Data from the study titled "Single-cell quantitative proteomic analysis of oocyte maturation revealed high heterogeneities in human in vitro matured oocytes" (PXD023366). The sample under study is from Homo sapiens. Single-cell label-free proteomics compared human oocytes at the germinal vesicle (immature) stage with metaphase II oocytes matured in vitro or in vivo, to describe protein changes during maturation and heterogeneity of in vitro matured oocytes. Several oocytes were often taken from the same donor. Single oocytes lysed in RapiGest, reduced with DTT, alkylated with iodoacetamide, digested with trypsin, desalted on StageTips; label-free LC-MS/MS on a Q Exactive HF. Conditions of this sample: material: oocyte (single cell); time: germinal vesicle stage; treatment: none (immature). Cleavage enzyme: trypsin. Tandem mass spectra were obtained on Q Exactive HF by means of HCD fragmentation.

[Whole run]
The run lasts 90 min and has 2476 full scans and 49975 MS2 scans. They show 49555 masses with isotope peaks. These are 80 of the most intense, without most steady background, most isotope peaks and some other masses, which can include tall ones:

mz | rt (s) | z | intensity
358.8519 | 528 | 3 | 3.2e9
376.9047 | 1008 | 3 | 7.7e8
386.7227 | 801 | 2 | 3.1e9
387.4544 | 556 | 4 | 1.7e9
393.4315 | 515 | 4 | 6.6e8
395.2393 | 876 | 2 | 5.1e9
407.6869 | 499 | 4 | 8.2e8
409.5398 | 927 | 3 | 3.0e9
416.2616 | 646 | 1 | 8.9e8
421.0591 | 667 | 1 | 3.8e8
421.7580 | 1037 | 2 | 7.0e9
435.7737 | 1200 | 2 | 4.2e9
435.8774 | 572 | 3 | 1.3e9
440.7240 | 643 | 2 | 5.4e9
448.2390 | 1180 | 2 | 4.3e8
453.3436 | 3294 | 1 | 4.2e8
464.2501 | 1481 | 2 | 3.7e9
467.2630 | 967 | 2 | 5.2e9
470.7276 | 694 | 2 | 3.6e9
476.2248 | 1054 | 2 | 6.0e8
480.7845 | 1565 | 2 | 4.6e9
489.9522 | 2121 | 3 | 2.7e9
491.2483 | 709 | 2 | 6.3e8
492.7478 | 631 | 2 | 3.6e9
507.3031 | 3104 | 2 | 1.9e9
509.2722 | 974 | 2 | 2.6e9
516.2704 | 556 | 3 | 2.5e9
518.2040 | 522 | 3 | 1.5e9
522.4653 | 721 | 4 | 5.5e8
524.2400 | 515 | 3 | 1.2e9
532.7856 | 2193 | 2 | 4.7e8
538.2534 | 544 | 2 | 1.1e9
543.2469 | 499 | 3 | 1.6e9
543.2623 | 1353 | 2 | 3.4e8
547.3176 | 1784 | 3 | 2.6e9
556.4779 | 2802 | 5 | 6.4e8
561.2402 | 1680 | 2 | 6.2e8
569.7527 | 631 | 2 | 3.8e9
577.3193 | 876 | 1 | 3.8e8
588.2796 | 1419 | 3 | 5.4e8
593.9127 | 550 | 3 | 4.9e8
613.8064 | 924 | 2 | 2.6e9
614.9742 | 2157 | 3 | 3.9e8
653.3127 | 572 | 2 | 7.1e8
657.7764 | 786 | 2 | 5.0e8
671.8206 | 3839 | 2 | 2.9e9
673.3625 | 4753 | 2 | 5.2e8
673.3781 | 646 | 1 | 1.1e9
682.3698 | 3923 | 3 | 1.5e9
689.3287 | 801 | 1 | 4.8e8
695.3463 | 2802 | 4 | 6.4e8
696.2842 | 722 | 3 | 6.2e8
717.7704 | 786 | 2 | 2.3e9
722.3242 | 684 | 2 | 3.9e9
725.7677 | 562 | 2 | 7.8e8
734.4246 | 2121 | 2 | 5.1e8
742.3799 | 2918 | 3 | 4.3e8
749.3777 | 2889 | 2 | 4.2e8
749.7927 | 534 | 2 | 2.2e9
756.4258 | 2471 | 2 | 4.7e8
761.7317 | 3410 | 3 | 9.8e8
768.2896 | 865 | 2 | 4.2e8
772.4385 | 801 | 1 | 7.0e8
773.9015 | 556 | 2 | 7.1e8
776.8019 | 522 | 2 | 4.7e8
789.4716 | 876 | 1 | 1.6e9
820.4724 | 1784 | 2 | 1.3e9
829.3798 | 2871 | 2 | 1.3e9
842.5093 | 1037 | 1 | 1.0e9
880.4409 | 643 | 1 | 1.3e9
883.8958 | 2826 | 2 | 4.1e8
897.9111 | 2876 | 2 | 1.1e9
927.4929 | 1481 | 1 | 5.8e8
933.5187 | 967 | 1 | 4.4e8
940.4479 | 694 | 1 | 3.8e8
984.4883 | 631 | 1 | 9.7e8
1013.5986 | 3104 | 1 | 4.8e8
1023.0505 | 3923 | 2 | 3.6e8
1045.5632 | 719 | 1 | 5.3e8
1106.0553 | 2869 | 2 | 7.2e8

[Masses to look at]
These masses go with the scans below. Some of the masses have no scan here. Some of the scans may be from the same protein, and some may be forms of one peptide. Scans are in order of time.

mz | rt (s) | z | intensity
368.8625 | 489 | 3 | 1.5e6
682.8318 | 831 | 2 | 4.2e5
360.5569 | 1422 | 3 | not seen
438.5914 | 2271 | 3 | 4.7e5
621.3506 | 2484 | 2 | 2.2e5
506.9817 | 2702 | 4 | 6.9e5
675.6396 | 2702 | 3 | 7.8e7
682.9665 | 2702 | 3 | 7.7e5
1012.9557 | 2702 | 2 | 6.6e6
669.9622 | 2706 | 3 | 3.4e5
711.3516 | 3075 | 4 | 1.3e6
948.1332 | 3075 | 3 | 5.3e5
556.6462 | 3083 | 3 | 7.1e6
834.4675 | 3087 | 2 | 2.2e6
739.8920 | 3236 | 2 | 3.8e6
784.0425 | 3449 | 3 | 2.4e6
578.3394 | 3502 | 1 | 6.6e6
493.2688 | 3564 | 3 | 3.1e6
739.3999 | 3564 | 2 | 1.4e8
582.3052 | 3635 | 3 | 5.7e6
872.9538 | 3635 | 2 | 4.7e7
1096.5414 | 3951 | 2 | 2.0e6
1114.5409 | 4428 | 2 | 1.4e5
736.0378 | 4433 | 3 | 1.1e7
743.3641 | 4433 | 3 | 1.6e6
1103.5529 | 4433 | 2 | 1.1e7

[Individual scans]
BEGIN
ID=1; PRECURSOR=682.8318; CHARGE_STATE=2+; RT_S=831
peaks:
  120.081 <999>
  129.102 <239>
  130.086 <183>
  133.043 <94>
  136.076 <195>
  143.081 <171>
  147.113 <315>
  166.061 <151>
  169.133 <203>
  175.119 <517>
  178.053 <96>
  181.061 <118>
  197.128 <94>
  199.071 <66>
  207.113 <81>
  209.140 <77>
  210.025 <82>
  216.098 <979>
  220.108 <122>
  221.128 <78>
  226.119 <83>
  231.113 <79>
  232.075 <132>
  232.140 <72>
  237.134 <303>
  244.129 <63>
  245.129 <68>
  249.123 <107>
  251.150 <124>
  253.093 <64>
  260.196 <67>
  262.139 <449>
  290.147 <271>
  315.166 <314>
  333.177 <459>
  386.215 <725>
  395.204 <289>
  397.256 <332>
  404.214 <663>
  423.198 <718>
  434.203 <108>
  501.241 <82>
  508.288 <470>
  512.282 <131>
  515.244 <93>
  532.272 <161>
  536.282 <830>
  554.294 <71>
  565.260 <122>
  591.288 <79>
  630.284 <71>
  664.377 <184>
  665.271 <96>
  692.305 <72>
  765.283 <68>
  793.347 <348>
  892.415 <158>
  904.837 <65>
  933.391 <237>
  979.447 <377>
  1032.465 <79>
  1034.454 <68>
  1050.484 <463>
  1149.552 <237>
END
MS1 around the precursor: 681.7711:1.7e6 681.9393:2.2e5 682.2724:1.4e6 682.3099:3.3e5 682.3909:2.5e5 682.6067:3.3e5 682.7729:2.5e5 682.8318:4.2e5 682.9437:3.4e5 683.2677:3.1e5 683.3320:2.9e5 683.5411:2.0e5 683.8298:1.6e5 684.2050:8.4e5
Candidate sequences:
- SQVASVYEDPNR, 90%
Source protein: Inactive protein-arginine deiminase type-6 (PADI6, Q6TGC4)
Annotated peaks: 175.12 [y1], 386.22 [y3], 501.24 [y4], 630.28 [y5], 793.35 [y6], 892.42 [y7], 1050.48 [y9], 1149.55 [y10], 216.10 [b2], 315.17 [b3], 1032.47 [y9-H2O], 199.07 [b2-NH3], 554.29 [b6-H2O], 136.08 [Imm-Y]

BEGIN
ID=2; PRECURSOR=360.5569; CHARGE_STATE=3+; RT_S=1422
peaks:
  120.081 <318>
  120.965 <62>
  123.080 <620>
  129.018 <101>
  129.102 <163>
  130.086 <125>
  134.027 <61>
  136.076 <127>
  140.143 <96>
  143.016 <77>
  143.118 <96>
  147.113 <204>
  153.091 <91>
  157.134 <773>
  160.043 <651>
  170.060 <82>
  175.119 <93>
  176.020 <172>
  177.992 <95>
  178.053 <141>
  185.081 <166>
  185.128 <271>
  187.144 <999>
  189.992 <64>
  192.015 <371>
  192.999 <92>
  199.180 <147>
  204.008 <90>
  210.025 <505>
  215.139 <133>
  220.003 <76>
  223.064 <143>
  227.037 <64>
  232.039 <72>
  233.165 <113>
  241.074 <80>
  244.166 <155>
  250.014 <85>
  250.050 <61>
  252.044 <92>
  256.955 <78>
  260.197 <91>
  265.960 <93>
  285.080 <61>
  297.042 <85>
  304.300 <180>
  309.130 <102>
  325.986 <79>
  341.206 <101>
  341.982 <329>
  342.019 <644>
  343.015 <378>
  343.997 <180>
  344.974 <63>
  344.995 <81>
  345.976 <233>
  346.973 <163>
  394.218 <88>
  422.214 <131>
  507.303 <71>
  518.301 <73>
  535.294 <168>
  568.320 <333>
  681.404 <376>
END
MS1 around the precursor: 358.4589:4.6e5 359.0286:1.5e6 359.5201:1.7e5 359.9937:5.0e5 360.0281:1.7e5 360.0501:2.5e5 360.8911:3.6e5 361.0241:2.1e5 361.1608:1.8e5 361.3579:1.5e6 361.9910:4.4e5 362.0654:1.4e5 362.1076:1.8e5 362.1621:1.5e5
Candidate sequences:
- TLALLGNHLK, 75%
Source protein: Inactive protein-arginine deiminase type-6 (PADI6, Q6TGC4), if the peptide is right
Annotated peaks: 147.11 [y1], 260.20 [y2], 568.32 [y5], 681.40 [y6], 341.21 [y6++], 215.14 [b2], 129.10 [y1-H2O], 130.09 [y1-NH3], 187.14 [a2]

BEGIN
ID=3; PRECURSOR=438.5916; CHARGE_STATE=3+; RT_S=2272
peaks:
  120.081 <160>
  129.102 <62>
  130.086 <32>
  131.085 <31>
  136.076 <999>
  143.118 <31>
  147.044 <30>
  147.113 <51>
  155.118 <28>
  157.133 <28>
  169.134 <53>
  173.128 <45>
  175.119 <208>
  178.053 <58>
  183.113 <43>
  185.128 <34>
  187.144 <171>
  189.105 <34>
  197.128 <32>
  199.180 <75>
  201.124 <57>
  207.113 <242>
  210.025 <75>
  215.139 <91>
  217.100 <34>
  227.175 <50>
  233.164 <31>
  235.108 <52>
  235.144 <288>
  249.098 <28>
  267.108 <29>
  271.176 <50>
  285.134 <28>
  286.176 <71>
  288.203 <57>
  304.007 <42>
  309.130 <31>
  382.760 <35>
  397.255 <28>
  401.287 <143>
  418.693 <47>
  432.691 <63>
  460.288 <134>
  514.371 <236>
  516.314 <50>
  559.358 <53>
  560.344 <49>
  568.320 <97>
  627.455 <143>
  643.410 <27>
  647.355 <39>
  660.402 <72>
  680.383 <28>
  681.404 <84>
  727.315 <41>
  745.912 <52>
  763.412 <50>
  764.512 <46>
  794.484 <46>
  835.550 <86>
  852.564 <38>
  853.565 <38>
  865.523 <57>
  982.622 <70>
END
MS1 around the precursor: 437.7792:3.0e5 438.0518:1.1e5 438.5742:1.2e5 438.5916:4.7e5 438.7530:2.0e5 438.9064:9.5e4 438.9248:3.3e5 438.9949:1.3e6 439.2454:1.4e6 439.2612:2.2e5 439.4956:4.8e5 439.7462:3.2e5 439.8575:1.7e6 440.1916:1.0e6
Candidate sequences:
- AYTLALLGNHLK, 90%
Source protein: Inactive protein-arginine deiminase type-6 (PADI6, Q6TGC4)
Annotated peaks: 147.11 [y1], 397.26 [y3], 568.32 [y5], 681.40 [y6], 794.48 [y7], 865.52 [y8], 235.11 [b2], 129.10 [y1-H2O], 130.09 [y1-NH3], 207.11 [a2], 286.18 [TLA internal], 309.13 [GNH internal], 136.08 [Imm-Y]

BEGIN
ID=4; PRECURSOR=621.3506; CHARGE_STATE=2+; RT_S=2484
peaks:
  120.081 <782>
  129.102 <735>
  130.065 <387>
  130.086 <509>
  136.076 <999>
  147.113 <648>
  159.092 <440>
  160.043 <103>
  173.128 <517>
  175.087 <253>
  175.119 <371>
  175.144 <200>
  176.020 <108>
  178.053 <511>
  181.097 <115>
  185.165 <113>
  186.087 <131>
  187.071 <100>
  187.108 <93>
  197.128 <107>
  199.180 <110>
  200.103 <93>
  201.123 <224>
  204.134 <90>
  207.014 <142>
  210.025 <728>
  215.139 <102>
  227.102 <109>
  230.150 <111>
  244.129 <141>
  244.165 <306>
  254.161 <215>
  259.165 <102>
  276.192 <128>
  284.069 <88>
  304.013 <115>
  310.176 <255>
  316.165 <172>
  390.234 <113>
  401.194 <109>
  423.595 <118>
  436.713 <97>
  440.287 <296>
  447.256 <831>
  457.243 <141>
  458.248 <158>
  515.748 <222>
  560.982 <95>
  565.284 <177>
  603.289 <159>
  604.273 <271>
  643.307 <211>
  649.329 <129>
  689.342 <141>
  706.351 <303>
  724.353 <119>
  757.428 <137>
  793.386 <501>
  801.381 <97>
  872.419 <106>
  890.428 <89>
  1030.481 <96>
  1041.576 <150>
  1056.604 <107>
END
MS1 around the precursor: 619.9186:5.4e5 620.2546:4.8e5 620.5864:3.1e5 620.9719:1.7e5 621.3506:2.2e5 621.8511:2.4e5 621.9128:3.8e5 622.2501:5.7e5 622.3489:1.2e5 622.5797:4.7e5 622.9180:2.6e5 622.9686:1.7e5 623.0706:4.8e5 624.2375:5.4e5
Candidate sequences:
- SIGNLMVSPPVK, 60%
Source protein: Inactive protein-arginine deiminase type-6 (PADI6, Q6TGC4), if the peptide is right
Annotated peaks: 147.11 [y1], 440.29 [y4], 757.43 [y7], 1041.58 [y10], 201.12 [b2], 129.10 [y1-H2O], 130.09 [y1-NH3], 173.13 [a2], 230.15 [a3]

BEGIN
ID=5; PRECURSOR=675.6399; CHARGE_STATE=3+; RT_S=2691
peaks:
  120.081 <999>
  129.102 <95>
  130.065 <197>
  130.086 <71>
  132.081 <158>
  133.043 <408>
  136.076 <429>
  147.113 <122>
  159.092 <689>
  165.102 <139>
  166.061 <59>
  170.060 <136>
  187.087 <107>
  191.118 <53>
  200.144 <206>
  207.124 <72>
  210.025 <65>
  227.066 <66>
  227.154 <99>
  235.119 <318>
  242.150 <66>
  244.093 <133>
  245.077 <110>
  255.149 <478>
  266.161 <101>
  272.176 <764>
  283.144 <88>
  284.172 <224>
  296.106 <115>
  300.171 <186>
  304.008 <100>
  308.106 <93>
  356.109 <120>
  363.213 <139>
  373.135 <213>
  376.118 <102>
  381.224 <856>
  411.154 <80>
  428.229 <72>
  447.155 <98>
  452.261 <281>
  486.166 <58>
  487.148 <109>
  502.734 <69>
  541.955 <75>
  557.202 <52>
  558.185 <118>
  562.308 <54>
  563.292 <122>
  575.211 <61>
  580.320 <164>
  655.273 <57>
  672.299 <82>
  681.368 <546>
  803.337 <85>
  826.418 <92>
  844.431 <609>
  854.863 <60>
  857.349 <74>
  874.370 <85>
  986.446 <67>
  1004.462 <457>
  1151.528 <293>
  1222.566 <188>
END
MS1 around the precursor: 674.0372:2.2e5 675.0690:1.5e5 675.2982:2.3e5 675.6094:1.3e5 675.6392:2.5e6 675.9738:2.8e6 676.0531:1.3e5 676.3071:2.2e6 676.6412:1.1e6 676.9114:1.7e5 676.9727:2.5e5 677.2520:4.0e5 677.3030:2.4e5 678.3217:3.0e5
Candidate sequences:
- WLQDEMAFC[+57.0215]YTQAPHK, 99%
Source protein: Inactive protein-arginine deiminase type-6 (PADI6, Q6TGC4)
Annotated peaks: 147.11 [y1], 284.17 [y2], 381.22 [y3], 191.12 [y3++], 452.26 [y4], 580.32 [y5], 681.37 [y6], 844.43 [y7], 1004.46 [y8], 502.73 [y8++], 1151.53 [y9], 1222.57 [y10], 300.17 [b2], 428.23 [b3], 672.30 [b5], 803.34 [b6], 874.37 [b7], 129.10 [y1-H2O], 130.09 [y1-NH3], 266.16 [y2-H2O], 363.21 [y3-H2O], 563.29 [y5-NH3], 826.42 [y7-H2O], 986.45 [y8-H2O], 854.86 [y14-NH3++], 655.27 [b5-NH3], 857.35 [b7-NH3], 272.18 [a2], 207.12 [PH-CO internal], 227.07 [DE-H2O internal], 235.12 [PH internal], 242.15 [LQ internal], 244.09 [QD internal], 245.08 [DE internal], 308.11 [FC[+57.0215] internal], 373.14 [QDE internal], 376.12 [DEM internal], 447.16 [DEMA internal], 120.08 [Imm-F], 133.04 [Imm-C(cam)], 136.08 [Imm-Y], 159.09 [Imm-W]

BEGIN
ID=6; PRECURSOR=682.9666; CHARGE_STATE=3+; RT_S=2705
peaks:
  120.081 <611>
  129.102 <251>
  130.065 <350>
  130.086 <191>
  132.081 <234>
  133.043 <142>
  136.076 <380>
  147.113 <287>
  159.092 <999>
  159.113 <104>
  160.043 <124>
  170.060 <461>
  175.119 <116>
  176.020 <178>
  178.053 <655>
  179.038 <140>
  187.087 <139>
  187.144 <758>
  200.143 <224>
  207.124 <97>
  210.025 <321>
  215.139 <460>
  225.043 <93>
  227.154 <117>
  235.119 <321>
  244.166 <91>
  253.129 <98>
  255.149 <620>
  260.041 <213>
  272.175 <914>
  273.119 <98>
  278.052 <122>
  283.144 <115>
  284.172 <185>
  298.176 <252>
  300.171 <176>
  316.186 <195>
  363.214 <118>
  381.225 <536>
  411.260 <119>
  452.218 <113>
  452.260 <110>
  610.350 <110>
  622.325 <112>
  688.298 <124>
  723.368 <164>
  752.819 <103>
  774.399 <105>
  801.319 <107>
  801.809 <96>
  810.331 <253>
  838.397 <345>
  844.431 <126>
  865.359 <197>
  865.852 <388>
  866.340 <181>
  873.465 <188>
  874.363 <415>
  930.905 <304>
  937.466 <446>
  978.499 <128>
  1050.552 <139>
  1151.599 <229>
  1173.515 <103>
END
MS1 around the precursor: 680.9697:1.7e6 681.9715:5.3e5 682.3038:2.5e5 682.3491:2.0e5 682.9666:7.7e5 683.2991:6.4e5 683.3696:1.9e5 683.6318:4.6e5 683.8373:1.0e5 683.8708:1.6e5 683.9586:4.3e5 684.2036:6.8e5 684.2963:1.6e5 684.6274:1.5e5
Candidate sequences: not identified

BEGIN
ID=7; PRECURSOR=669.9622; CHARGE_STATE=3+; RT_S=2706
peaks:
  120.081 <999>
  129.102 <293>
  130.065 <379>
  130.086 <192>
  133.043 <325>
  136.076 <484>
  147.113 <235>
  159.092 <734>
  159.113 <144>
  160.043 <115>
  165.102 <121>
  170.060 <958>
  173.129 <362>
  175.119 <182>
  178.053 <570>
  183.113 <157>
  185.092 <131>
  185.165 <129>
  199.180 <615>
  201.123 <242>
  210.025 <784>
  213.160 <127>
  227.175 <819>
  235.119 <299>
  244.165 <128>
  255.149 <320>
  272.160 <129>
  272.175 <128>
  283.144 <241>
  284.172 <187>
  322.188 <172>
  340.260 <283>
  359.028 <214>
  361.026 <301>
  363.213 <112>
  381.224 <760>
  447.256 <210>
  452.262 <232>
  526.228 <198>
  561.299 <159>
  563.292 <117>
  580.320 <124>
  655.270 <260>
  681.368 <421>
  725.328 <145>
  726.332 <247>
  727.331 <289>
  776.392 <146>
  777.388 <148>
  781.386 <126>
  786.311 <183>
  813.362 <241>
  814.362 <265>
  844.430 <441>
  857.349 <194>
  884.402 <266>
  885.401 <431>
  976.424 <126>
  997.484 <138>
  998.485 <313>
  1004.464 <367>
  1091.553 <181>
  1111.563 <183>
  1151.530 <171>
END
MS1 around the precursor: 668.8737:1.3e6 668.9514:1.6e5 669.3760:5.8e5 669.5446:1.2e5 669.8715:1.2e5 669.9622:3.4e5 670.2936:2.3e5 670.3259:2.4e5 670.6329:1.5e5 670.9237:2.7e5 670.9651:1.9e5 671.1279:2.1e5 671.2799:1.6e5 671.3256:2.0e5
Relative to scan 5, the neutral mass is about 17.03 Da lighter. Recurring here: scan 5's y2, y3, y4, y5, y6, y7, y8 and y9. Shifted by that mass: that scan's b5 to 655.27, b6 to 786.31, b7 to 857.35.
Candidate sequences:
- WLQ[-17.0265]DEMAFC[+57.0215]YTQAPHK, 60%
Source protein: Inactive protein-arginine deiminase type-6 (PADI6, Q6TGC4), if the peptide is right
Annotated peaks: 147.11 [y1], 284.17 [y2], 381.22 [y3], 452.26 [y4], 580.32 [y5], 681.37 [y6], 844.43 [y7], 1004.46 [y8], 1151.53 [y9], 526.23 [b4], 655.27 [b5], 786.31 [b6], 857.35 [b7], 129.10 [y1-H2O], 130.09 [y1-NH3], 363.21 [y3-H2O], 563.29 [y5-NH3], 272.18 [a2], 120.08 [Imm-F], 133.04 [Imm-C(cam)], 136.08 [Imm-Y], 159.09 [Imm-W]

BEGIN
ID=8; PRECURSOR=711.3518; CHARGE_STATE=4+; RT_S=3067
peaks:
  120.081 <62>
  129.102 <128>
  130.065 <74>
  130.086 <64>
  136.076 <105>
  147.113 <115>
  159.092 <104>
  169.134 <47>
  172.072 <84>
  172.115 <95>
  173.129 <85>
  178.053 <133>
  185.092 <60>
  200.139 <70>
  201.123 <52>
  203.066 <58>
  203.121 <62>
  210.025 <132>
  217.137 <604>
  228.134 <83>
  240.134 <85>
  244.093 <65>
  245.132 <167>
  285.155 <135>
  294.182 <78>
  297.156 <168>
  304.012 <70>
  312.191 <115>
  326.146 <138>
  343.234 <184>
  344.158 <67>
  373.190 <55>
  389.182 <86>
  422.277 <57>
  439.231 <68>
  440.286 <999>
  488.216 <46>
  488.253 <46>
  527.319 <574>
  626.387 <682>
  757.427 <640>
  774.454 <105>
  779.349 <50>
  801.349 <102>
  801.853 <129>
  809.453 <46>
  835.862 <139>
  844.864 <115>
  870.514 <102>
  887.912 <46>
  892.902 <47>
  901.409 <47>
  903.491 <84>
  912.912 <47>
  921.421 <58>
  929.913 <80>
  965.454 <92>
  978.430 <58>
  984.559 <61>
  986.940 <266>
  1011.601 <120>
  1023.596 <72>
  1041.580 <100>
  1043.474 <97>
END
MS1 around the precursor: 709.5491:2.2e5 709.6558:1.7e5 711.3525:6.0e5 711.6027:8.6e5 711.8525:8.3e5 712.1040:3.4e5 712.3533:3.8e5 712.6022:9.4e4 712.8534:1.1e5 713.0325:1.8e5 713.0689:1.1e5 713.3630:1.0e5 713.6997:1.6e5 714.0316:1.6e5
Candidate sequences:
- MIQDTEDHKVASMDSIGNLMVSPPVK, 99%
Source protein: Inactive protein-arginine deiminase type-6 (PADI6, Q6TGC4)
Annotated peaks: 147.11 [y1], 343.23 [y3], 440.29 [y4], 527.32 [y5], 626.39 [y6], 757.43 [y7], 870.51 [y8], 984.56 [y9], 1041.58 [y10], 245.13 [b2], 373.19 [b3], 488.22 [b4], 801.35 [b14++], 844.86 [b15++], 901.41 [b16++], 929.91 [b17++], 986.94 [b18++], 1043.47 [b19++], 129.10 [y1-H2O], 130.09 [y1-NH3], 422.28 [y4-H2O], 835.86 [b15-H2O++], 892.90 [b16-NH3++], 978.43 [b18-NH3++], 217.14 [a2], 172.07 [GN internal], 173.13 [SI-CO internal], 185.09 [SP internal], 200.14 [NL-CO internal], 201.12 [SI internal], 203.07 [DS internal], 228.13 [NL internal], 244.09 [QD internal], 285.16 [IGN internal], 294.18 [PPV internal], 389.18 [VASM internal], 801.85 [b14++ M+1]

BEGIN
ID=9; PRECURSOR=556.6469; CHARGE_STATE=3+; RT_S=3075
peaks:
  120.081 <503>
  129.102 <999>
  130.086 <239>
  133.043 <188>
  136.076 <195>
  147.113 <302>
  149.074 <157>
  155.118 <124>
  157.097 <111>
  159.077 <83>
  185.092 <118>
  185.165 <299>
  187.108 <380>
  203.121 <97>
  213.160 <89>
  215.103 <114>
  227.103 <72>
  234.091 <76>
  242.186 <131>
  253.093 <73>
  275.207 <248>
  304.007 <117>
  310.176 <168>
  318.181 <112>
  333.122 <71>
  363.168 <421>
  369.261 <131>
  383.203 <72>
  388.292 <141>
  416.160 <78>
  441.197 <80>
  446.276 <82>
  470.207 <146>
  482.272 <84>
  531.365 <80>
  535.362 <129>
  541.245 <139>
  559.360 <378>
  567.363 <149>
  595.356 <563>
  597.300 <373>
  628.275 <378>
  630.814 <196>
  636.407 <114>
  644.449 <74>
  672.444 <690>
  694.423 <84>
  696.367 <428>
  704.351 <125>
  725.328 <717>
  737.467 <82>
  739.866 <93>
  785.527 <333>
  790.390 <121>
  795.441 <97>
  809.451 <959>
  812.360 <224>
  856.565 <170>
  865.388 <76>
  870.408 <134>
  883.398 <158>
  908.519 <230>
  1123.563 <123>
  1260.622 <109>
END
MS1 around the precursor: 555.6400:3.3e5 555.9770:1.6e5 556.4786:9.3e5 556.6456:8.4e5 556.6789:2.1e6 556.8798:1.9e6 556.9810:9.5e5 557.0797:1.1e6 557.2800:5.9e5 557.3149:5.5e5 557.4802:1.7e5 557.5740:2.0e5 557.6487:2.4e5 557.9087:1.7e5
Candidate sequences:
- KGFLLLLASPSAC[+57.0215]YK, 99%
Source protein: Inactive protein-arginine deiminase type-6 (PADI6, Q6TGC4)
Annotated peaks: 147.11 [y1], 310.18 [y2], 470.21 [y3], 541.25 [y4], 628.28 [y5], 725.33 [y6], 363.17 [y6++], 812.36 [y7], 883.40 [y8], 446.28 [b4], 559.36 [b5], 672.44 [b6], 785.53 [b7], 856.57 [b8], 129.10 [y1-H2O], 130.09 [y1-NH3], 865.39 [y8-H2O], 531.37 [a5], 644.45 [a6], 318.18 [GFL internal], 416.16 [PSAC[+57.0215] internal], 120.08 [Imm-F], 133.04 [Imm-C(cam)], 136.08 [Imm-Y]
Probably mixed in: LVRPEVDVMC[+57.0215]TAFHDNEETFLKK (5+), giving 213.16 [b2], 275.21 [y2], 369.26 [b3], 388.29 [y3], 535.36 [y4], 595.36 [b5], 636.41 [y5], 694.42 [b6], 809.45 [b7], 908.52 [b8], 1123.56 [y9], 1260.62 [y10]

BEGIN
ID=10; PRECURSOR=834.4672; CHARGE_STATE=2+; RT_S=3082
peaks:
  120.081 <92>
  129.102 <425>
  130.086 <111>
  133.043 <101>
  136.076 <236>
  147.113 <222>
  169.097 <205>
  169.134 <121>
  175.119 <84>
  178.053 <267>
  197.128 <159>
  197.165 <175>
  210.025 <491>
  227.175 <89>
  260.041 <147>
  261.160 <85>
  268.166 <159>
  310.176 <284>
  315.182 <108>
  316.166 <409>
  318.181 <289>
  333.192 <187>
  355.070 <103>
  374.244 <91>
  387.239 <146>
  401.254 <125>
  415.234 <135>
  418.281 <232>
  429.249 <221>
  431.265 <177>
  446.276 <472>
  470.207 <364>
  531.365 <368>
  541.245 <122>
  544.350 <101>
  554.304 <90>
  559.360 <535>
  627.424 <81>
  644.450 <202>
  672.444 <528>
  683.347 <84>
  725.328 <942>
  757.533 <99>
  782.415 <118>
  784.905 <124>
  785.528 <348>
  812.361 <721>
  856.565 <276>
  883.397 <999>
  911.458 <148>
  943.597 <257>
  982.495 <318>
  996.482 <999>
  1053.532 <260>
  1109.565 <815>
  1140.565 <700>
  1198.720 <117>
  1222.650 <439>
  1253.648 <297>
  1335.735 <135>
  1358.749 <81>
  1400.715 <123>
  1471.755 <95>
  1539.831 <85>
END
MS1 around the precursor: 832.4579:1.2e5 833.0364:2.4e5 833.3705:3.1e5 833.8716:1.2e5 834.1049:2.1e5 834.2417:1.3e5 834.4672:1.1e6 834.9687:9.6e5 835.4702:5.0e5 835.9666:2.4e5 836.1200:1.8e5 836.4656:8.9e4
The same neutral mass as scan 9, in a different charge state and at about the same time. Shared peaks include that scan's b8, y1, y2, y3, y4, y6, y7 and y8.
Candidate sequences:
- KGFLLLLASPSAC[+57.0215]YK, 99%
Source protein: Inactive protein-arginine deiminase type-6 (PADI6, Q6TGC4)
Annotated peaks: 147.11 [y1], 310.18 [y2], 470.21 [y3], 541.25 [y4], 725.33 [y6], 812.36 [y7], 883.40 [y8], 996.48 [y9], 1109.57 [y10], 1222.65 [y11], 1335.74 [y12], 1539.83 [y14], 333.19 [b3], 446.28 [b4], 559.36 [b5], 672.44 [b6], 785.53 [b7], 856.57 [b8], 943.60 [b9], 1198.72 [b12], 1358.75 [b13], 129.10 [y1-H2O], 130.09 [y1-NH3], 169.10 [b2-NH3], 315.18 [b3-H2O], 316.17 [b3-NH3], 429.25 [b4-NH3], 418.28 [a4], 531.37 [a5], 644.45 [a6], 757.53 [a7], 227.18 [LL internal], 261.16 [FL internal], 318.18 [GFL internal], 374.24 [FLL internal], 431.27 [GFLL internal], 120.08 [Imm-F], 133.04 [Imm-C(cam)], 136.08 [Imm-Y]
Probably mixed in: VPAFLSAAEVEEHLR (2+), giving 175.12 [y1], 197.13 [b2], 268.17 [b3], 415.23 [b4], 554.30 [y4], 683.35 [y5], 782.42 [y6], 911.46 [y7], 982.50 [y8], 1053.53 [y9], 1140.57 [y10], 1253.65 [y11], 1400.72 [y12], 1471.76 [y13]

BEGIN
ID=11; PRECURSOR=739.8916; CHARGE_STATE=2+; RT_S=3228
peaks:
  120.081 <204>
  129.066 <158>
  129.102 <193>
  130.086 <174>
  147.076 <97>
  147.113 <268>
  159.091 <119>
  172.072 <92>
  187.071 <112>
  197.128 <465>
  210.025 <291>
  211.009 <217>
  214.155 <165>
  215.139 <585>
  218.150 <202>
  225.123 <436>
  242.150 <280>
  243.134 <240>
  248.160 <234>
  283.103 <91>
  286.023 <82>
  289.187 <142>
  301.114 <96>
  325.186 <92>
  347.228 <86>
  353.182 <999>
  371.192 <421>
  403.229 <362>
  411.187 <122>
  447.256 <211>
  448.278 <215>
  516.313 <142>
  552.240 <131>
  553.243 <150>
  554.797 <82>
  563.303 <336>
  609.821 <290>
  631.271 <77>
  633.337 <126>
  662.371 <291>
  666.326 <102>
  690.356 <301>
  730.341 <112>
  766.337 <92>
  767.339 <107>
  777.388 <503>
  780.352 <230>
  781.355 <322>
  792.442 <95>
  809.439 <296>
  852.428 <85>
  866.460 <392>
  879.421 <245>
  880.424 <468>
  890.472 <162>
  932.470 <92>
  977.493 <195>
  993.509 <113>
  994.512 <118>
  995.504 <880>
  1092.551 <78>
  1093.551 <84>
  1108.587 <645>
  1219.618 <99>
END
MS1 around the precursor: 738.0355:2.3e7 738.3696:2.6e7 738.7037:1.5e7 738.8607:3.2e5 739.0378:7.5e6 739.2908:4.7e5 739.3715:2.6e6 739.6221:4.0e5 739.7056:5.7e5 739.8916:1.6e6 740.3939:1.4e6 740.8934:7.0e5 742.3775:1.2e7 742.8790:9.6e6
Candidate sequences:
- ELQLQ[+0.9840]GFVDTVTK, 99%
Source protein: Inactive protein-arginine deiminase type-6 (PADI6, Q6TGC4)
Annotated peaks: 147.11 [y1], 248.16 [y2], 347.23 [y3], 448.28 [y4], 563.30 [y5], 662.37 [y6], 809.44 [y7], 866.46 [y8], 995.50 [y9], 1108.59 [y10], 554.80 [y10++], 243.13 [b2], 371.19 [b3], 129.10 [y1-H2O], 130.09 [y1-NH3], 977.49 [y9-H2O], 1219.62 [y11-NH3], 609.82 [y11-H2O++], 225.12 [b2-H2O], 353.18 [b3-H2O], 215.14 [a2], 187.07 [Q[+0.9840]G internal], 214.16 [LQ-CO internal], 242.15 [LQ internal], 120.08 [Imm-F]

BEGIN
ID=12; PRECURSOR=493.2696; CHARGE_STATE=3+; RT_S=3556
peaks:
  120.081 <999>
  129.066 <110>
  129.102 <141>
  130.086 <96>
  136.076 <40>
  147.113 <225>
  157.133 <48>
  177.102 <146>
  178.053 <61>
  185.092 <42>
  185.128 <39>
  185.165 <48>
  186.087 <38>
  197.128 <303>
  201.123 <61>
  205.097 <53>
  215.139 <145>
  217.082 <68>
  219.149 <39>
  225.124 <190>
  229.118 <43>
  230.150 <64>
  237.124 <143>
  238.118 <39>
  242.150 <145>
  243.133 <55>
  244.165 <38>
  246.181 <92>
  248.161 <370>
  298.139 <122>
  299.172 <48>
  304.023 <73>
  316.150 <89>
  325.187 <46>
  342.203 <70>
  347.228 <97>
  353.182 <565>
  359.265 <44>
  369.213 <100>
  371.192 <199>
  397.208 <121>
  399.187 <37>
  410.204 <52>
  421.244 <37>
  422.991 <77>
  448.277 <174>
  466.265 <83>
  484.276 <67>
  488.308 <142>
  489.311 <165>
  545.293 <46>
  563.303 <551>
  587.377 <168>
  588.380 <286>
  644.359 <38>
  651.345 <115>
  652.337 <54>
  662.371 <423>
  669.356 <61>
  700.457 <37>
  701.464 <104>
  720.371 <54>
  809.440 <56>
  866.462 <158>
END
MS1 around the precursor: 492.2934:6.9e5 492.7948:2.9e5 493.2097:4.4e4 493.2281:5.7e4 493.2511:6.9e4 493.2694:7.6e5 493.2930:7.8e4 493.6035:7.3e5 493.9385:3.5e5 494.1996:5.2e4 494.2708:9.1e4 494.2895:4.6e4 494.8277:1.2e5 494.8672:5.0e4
Relative to scan 11, this peptide measures about 0.98 Da lighter. Shared peaks include that scan's y1, y2, y3, y4, y5, y6, y7 and y8.
Candidate sequences:
- ELQLQGFVDTVTK, 99%
Source protein: Inactive protein-arginine deiminase type-6 (PADI6, Q6TGC4)
Annotated peaks: 147.11 [y1], 248.16 [y2], 347.23 [y3], 448.28 [y4], 563.30 [y5], 662.37 [y6], 809.44 [y7], 866.46 [y8], 243.13 [b2], 371.19 [b3], 484.28 [b4], 669.36 [b6], 129.10 [y1-H2O], 130.09 [y1-NH3], 230.15 [y2-H2O], 545.29 [y5-H2O], 644.36 [y6-H2O], 225.12 [b2-H2O], 353.18 [b3-H2O], 466.27 [b4-H2O], 651.35 [b6-H2O], 215.14 [a2], 177.10 [GF-CO internal], 186.09 [QG internal], 201.12 [TV internal], 205.10 [GF internal], 217.08 [DT internal], 242.15 [LQ internal], 298.14 [VDT-H2O internal], 299.17 [LQG internal], 316.15 [VDT internal], 120.08 [Imm-F]

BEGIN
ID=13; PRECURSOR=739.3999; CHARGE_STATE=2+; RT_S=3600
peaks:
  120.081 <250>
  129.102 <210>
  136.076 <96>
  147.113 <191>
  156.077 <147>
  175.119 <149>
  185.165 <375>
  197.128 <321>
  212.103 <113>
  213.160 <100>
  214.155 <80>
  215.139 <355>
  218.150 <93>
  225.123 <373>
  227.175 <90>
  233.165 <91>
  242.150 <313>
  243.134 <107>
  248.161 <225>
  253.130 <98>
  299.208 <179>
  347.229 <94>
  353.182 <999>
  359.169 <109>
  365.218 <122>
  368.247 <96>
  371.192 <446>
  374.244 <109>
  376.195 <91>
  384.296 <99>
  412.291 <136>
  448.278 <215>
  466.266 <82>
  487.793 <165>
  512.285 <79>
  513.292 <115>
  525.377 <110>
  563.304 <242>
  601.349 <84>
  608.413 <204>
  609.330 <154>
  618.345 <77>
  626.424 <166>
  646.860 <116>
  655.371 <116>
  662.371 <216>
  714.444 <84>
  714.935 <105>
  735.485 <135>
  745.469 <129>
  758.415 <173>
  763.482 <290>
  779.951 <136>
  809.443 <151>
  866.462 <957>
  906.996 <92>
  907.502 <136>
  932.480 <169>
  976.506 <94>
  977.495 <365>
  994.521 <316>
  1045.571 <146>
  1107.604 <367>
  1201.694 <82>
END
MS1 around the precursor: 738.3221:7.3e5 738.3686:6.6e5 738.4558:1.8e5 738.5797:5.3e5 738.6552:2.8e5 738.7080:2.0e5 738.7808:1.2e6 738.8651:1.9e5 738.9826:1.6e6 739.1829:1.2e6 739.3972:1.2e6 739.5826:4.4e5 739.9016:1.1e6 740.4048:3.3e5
Same neutral mass as scan 12, in a different charge state. Shared peaks include that scan's y1, y2, y3, y4, y5, y6, y7 and y8.
Candidate sequences:
- ELQLQGFVDTVTK, 99%
Source protein: Inactive protein-arginine deiminase type-6 (PADI6, Q6TGC4)
Annotated peaks: 147.11 [y1], 248.16 [y2], 347.23 [y3], 448.28 [y4], 563.30 [y5], 662.37 [y6], 809.44 [y7], 866.46 [y8], 994.52 [y9], 1107.60 [y10], 243.13 [b2], 371.19 [b3], 129.10 [y1-H2O], 976.51 [y9-H2O], 977.50 [y9-NH3], 609.33 [y11-H2O++], 225.12 [b2-H2O], 353.18 [b3-H2O], 466.27 [b4-H2O], 215.14 [a2], 214.16 [LQ-CO internal], 242.15 [LQ internal], 120.08 [Imm-F]

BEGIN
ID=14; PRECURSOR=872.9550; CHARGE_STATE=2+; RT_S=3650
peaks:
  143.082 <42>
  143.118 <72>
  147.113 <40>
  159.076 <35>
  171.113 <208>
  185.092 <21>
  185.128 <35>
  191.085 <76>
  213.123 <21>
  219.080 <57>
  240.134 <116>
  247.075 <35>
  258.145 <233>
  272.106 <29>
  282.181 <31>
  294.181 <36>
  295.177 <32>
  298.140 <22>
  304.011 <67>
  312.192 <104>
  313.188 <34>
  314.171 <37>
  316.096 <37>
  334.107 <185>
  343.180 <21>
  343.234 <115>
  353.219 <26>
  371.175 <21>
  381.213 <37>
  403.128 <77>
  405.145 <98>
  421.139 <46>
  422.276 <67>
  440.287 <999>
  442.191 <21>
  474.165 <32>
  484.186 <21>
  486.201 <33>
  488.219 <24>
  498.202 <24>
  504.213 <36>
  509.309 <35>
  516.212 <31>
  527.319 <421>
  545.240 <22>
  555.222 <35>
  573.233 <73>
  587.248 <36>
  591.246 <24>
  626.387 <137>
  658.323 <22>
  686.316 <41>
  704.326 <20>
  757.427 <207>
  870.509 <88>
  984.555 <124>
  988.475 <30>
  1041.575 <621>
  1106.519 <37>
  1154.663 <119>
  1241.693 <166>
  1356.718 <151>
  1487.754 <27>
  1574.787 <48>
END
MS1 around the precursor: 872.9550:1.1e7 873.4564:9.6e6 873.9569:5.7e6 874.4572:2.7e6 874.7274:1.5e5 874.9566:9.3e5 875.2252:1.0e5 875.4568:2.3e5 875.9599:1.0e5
Compared with scan 8, the neutral mass is about 1097.48 Da lighter. Recurring here: that scan's y3, y4, y5, y6, y7, y8, y9 and y10.
Candidate sequences:
- VASMDSIGNLMVSPPVK, 99%
Source protein: Inactive protein-arginine deiminase type-6 (PADI6, Q6TGC4)
Annotated peaks: 147.11 [y1], 343.23 [y3], 440.29 [y4], 527.32 [y5], 626.39 [y6], 757.43 [y7], 870.51 [y8], 984.56 [y9], 1041.58 [y10], 1154.66 [y11], 1241.69 [y12], 1356.72 [y13], 1487.75 [y14], 1574.79 [y15], 171.11 [b2], 258.15 [b3], 504.21 [b5], 591.25 [b6], 704.33 [b7], 988.48 [b10], 422.28 [y4-H2O], 509.31 [y5-H2O], 240.13 [b3-H2O], 371.18 [b4-H2O], 486.20 [b5-H2O], 573.23 [b6-H2O], 686.32 [b7-H2O], 143.12 [a2], 159.08 [AS internal], 185.09 [SP internal], 191.09 [SM-CO internal], 219.08 [SM internal], 247.08 [MD internal], 294.18 [PPV internal], 316.10 [SMD-H2O internal], 334.11 [SMD internal], 381.21 [VSPP internal], 405.15 [ASMD internal], 421.14 [SMDS internal]

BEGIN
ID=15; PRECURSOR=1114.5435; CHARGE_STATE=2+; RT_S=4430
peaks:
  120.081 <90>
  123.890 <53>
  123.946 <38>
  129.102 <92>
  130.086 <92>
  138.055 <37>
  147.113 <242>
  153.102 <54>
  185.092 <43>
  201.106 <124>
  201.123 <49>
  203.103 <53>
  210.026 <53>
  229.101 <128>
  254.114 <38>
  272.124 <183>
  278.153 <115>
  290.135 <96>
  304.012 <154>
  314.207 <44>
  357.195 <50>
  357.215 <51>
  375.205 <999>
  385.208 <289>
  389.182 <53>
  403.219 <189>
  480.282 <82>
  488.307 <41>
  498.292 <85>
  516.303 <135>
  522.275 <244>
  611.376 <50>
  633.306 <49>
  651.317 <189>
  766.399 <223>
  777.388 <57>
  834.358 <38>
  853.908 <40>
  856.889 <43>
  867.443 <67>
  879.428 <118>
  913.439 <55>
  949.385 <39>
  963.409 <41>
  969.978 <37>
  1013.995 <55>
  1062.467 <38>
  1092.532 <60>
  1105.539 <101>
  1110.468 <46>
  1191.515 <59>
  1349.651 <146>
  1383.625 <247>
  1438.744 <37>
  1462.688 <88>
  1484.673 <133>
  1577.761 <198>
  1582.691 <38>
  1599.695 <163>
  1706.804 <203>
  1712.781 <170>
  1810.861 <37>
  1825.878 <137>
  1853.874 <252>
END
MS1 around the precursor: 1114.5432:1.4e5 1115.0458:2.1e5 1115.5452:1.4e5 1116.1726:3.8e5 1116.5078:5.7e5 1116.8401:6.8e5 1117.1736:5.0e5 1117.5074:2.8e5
Candidate sequences:
- TTSLILDTPQAADLDEFPMK + a sodium ion in place of a proton (+21.982 Da) (site open), 90%
Source protein: Inactive protein-arginine deiminase type-6 (PADI6, Q6TGC4)
Annotated peaks: 147.11 [y1], 278.15 [y2], 375.21 [y3], 522.28 [y4], 651.32 [y5], 879.43 [y7], 1383.63 [y12], 1484.67 [y13], 1599.70 [y14], 1712.78 [y15], 856.89 [y15++], 1825.88 [y16], 913.44 [y16++], 969.98 [y17++], 203.10 [b2], 290.14 [b3], 403.22 [b4], 516.30 [b5], 1349.65 [b13], 1577.76 [b15], 1706.80 [b16], 1853.87 [b17], 129.10 [y1-H2O], 130.09 [y1-NH3], 357.20 [y3-H2O], 633.31 [y5-H2O], 185.09 [b2-H2O], 272.12 [b3-H2O], 385.21 [b4-H2O], 498.29 [b5-H2O], 611.38 [b6-H2O], 488.31 [a5], 1105.54 [prec-H2O++], 201.11 [PM-CO internal], 201.12 [SL internal], 229.10 [PM internal], 314.21 [SLI internal], 120.08 [Imm-F]

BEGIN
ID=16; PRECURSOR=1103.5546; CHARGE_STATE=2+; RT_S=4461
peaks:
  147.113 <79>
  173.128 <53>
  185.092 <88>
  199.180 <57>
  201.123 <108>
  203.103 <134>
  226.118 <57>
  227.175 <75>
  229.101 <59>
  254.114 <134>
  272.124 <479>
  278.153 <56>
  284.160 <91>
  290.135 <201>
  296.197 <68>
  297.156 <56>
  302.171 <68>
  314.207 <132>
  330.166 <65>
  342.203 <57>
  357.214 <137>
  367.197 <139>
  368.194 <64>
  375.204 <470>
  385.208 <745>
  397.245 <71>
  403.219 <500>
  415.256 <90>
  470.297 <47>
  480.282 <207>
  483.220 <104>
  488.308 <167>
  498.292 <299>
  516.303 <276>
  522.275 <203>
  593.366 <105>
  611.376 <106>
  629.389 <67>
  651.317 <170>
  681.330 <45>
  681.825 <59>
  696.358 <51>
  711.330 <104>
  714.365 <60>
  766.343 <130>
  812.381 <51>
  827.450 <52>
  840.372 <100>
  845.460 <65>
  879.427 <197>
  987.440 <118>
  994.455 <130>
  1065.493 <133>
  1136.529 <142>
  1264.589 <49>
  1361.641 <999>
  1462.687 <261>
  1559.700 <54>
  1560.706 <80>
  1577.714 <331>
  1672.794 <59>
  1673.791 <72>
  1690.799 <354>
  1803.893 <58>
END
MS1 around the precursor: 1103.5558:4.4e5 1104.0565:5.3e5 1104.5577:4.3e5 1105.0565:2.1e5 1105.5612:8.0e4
Relative to scan 15, the neutral mass is about 21.98 Da lighter. Shared peaks include scan 15's b4, b5, y1, y2, y3, y4, y5 and y7. Moved by the same mass: that scan's y12 to 1361.64, y13 to 1462.69, y14 to 1577.71, y15 to 1690.80, y16 to 1803.89.
Candidate sequences:
- TTSLILDTPQAADLDEFPMK, 99%
Source protein: Inactive protein-arginine deiminase type-6 (PADI6, Q6TGC4)
Annotated peaks: 147.11 [y1], 278.15 [y2], 375.20 [y3], 522.28 [y4], 651.32 [y5], 766.34 [y6], 879.43 [y7], 994.46 [y8], 1065.49 [y9], 1136.53 [y10], 1264.59 [y11], 1361.64 [y12], 681.33 [y12++], 1462.69 [y13], 1577.71 [y14], 1690.80 [y15], 1803.89 [y16], 203.10 [b2], 290.14 [b3], 403.22 [b4], 516.30 [b5], 629.39 [b6], 845.46 [b8], 1559.70 [y14-H2O], 1672.79 [y15-H2O], 185.09 [b2-H2O], 272.12 [b3-H2O], 385.21 [b4-H2O], 498.29 [b5-H2O], 611.38 [b6-H2O], 827.45 [b8-H2O], 488.31 [a5], 173.13 [SL-CO internal], 199.18 [LI-CO internal], 201.12 [SL internal], 226.12 [PQ internal], 227.18 [LI internal], 229.10 [PM internal], 284.16 [TSL-H2O internal], 296.20 [SLI-H2O internal], 297.16 [PQA internal], 302.17 [TSL internal], 314.21 [SLI internal], 330.17 [LDT internal], 342.20 [ILD internal], 368.19 [PQAA internal], 415.26 [TSLI internal], 483.22 [PQAAD internal], 1560.71 [y14-H2O M+1], 1673.79 [y15-H2O M+1]

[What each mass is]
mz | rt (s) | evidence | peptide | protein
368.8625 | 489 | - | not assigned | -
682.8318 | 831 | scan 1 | SQVASVYEDPNR | PADI6
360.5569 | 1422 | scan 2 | TLALLGNHLK (uncertain) | PADI6, if the peptide is right
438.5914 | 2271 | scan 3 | AYTLALLGNHLK | PADI6
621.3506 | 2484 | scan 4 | SIGNLMVSPPVK (uncertain) | PADI6, if the peptide is right
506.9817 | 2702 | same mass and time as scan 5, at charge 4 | WLQDEMAFC[+57.0215]YTQAPHK | PADI6
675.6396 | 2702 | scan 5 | WLQDEMAFC[+57.0215]YTQAPHK | PADI6
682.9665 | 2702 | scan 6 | not assigned | -
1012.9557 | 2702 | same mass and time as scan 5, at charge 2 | WLQDEMAFC[+57.0215]YTQAPHK | PADI6
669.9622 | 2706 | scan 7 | WLQ[-17.0265]DEMAFC[+57.0215]YTQAPHK (uncertain) | PADI6, if the peptide is right
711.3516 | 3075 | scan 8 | MIQDTEDHKVASMDSIGNLMVSPPVK | PADI6
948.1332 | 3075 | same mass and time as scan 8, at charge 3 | MIQDTEDHKVASMDSIGNLMVSPPVK | PADI6
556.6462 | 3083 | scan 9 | KGFLLLLASPSAC[+57.0215]YK | PADI6
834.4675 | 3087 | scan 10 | KGFLLLLASPSAC[+57.0215]YK | PADI6
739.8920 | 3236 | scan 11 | ELQLQ[+0.9840]GFVDTVTK | PADI6
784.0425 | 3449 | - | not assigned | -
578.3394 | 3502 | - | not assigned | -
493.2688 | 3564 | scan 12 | ELQLQGFVDTVTK | PADI6
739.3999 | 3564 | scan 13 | ELQLQGFVDTVTK | PADI6
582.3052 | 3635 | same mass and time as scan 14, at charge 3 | VASMDSIGNLMVSPPVK | PADI6
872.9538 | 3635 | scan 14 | VASMDSIGNLMVSPPVK | PADI6
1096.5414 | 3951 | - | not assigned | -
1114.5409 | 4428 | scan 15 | TTSLILDTPQAADLDEFPMK with a sodium ion in place of a proton (+21.982 Da) (unlocalised) | PADI6
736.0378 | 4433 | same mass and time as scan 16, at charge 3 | TTSLILDTPQAADLDEFPMK | PADI6
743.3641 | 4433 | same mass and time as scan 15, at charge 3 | TTSLILDTPQAADLDEFPMK with a sodium ion in place of a proton (+21.982 Da) (unlocalised) | PADI6
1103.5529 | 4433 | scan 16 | TTSLILDTPQAADLDEFPMK | PADI6

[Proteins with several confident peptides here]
- Scans 1, 3, 5, 8, 9, 10, 11, 12, 13, 14, 15 and 16: 8 peptides of Inactive protein-arginine deiminase type-6 (PADI6, Q6TGC4). These scans cover residues 243-254, 322-334, 341-352, 356-391, 401-426 and 498-512 of its 694 residues. Scans 2, 4 and 7 may belong here too.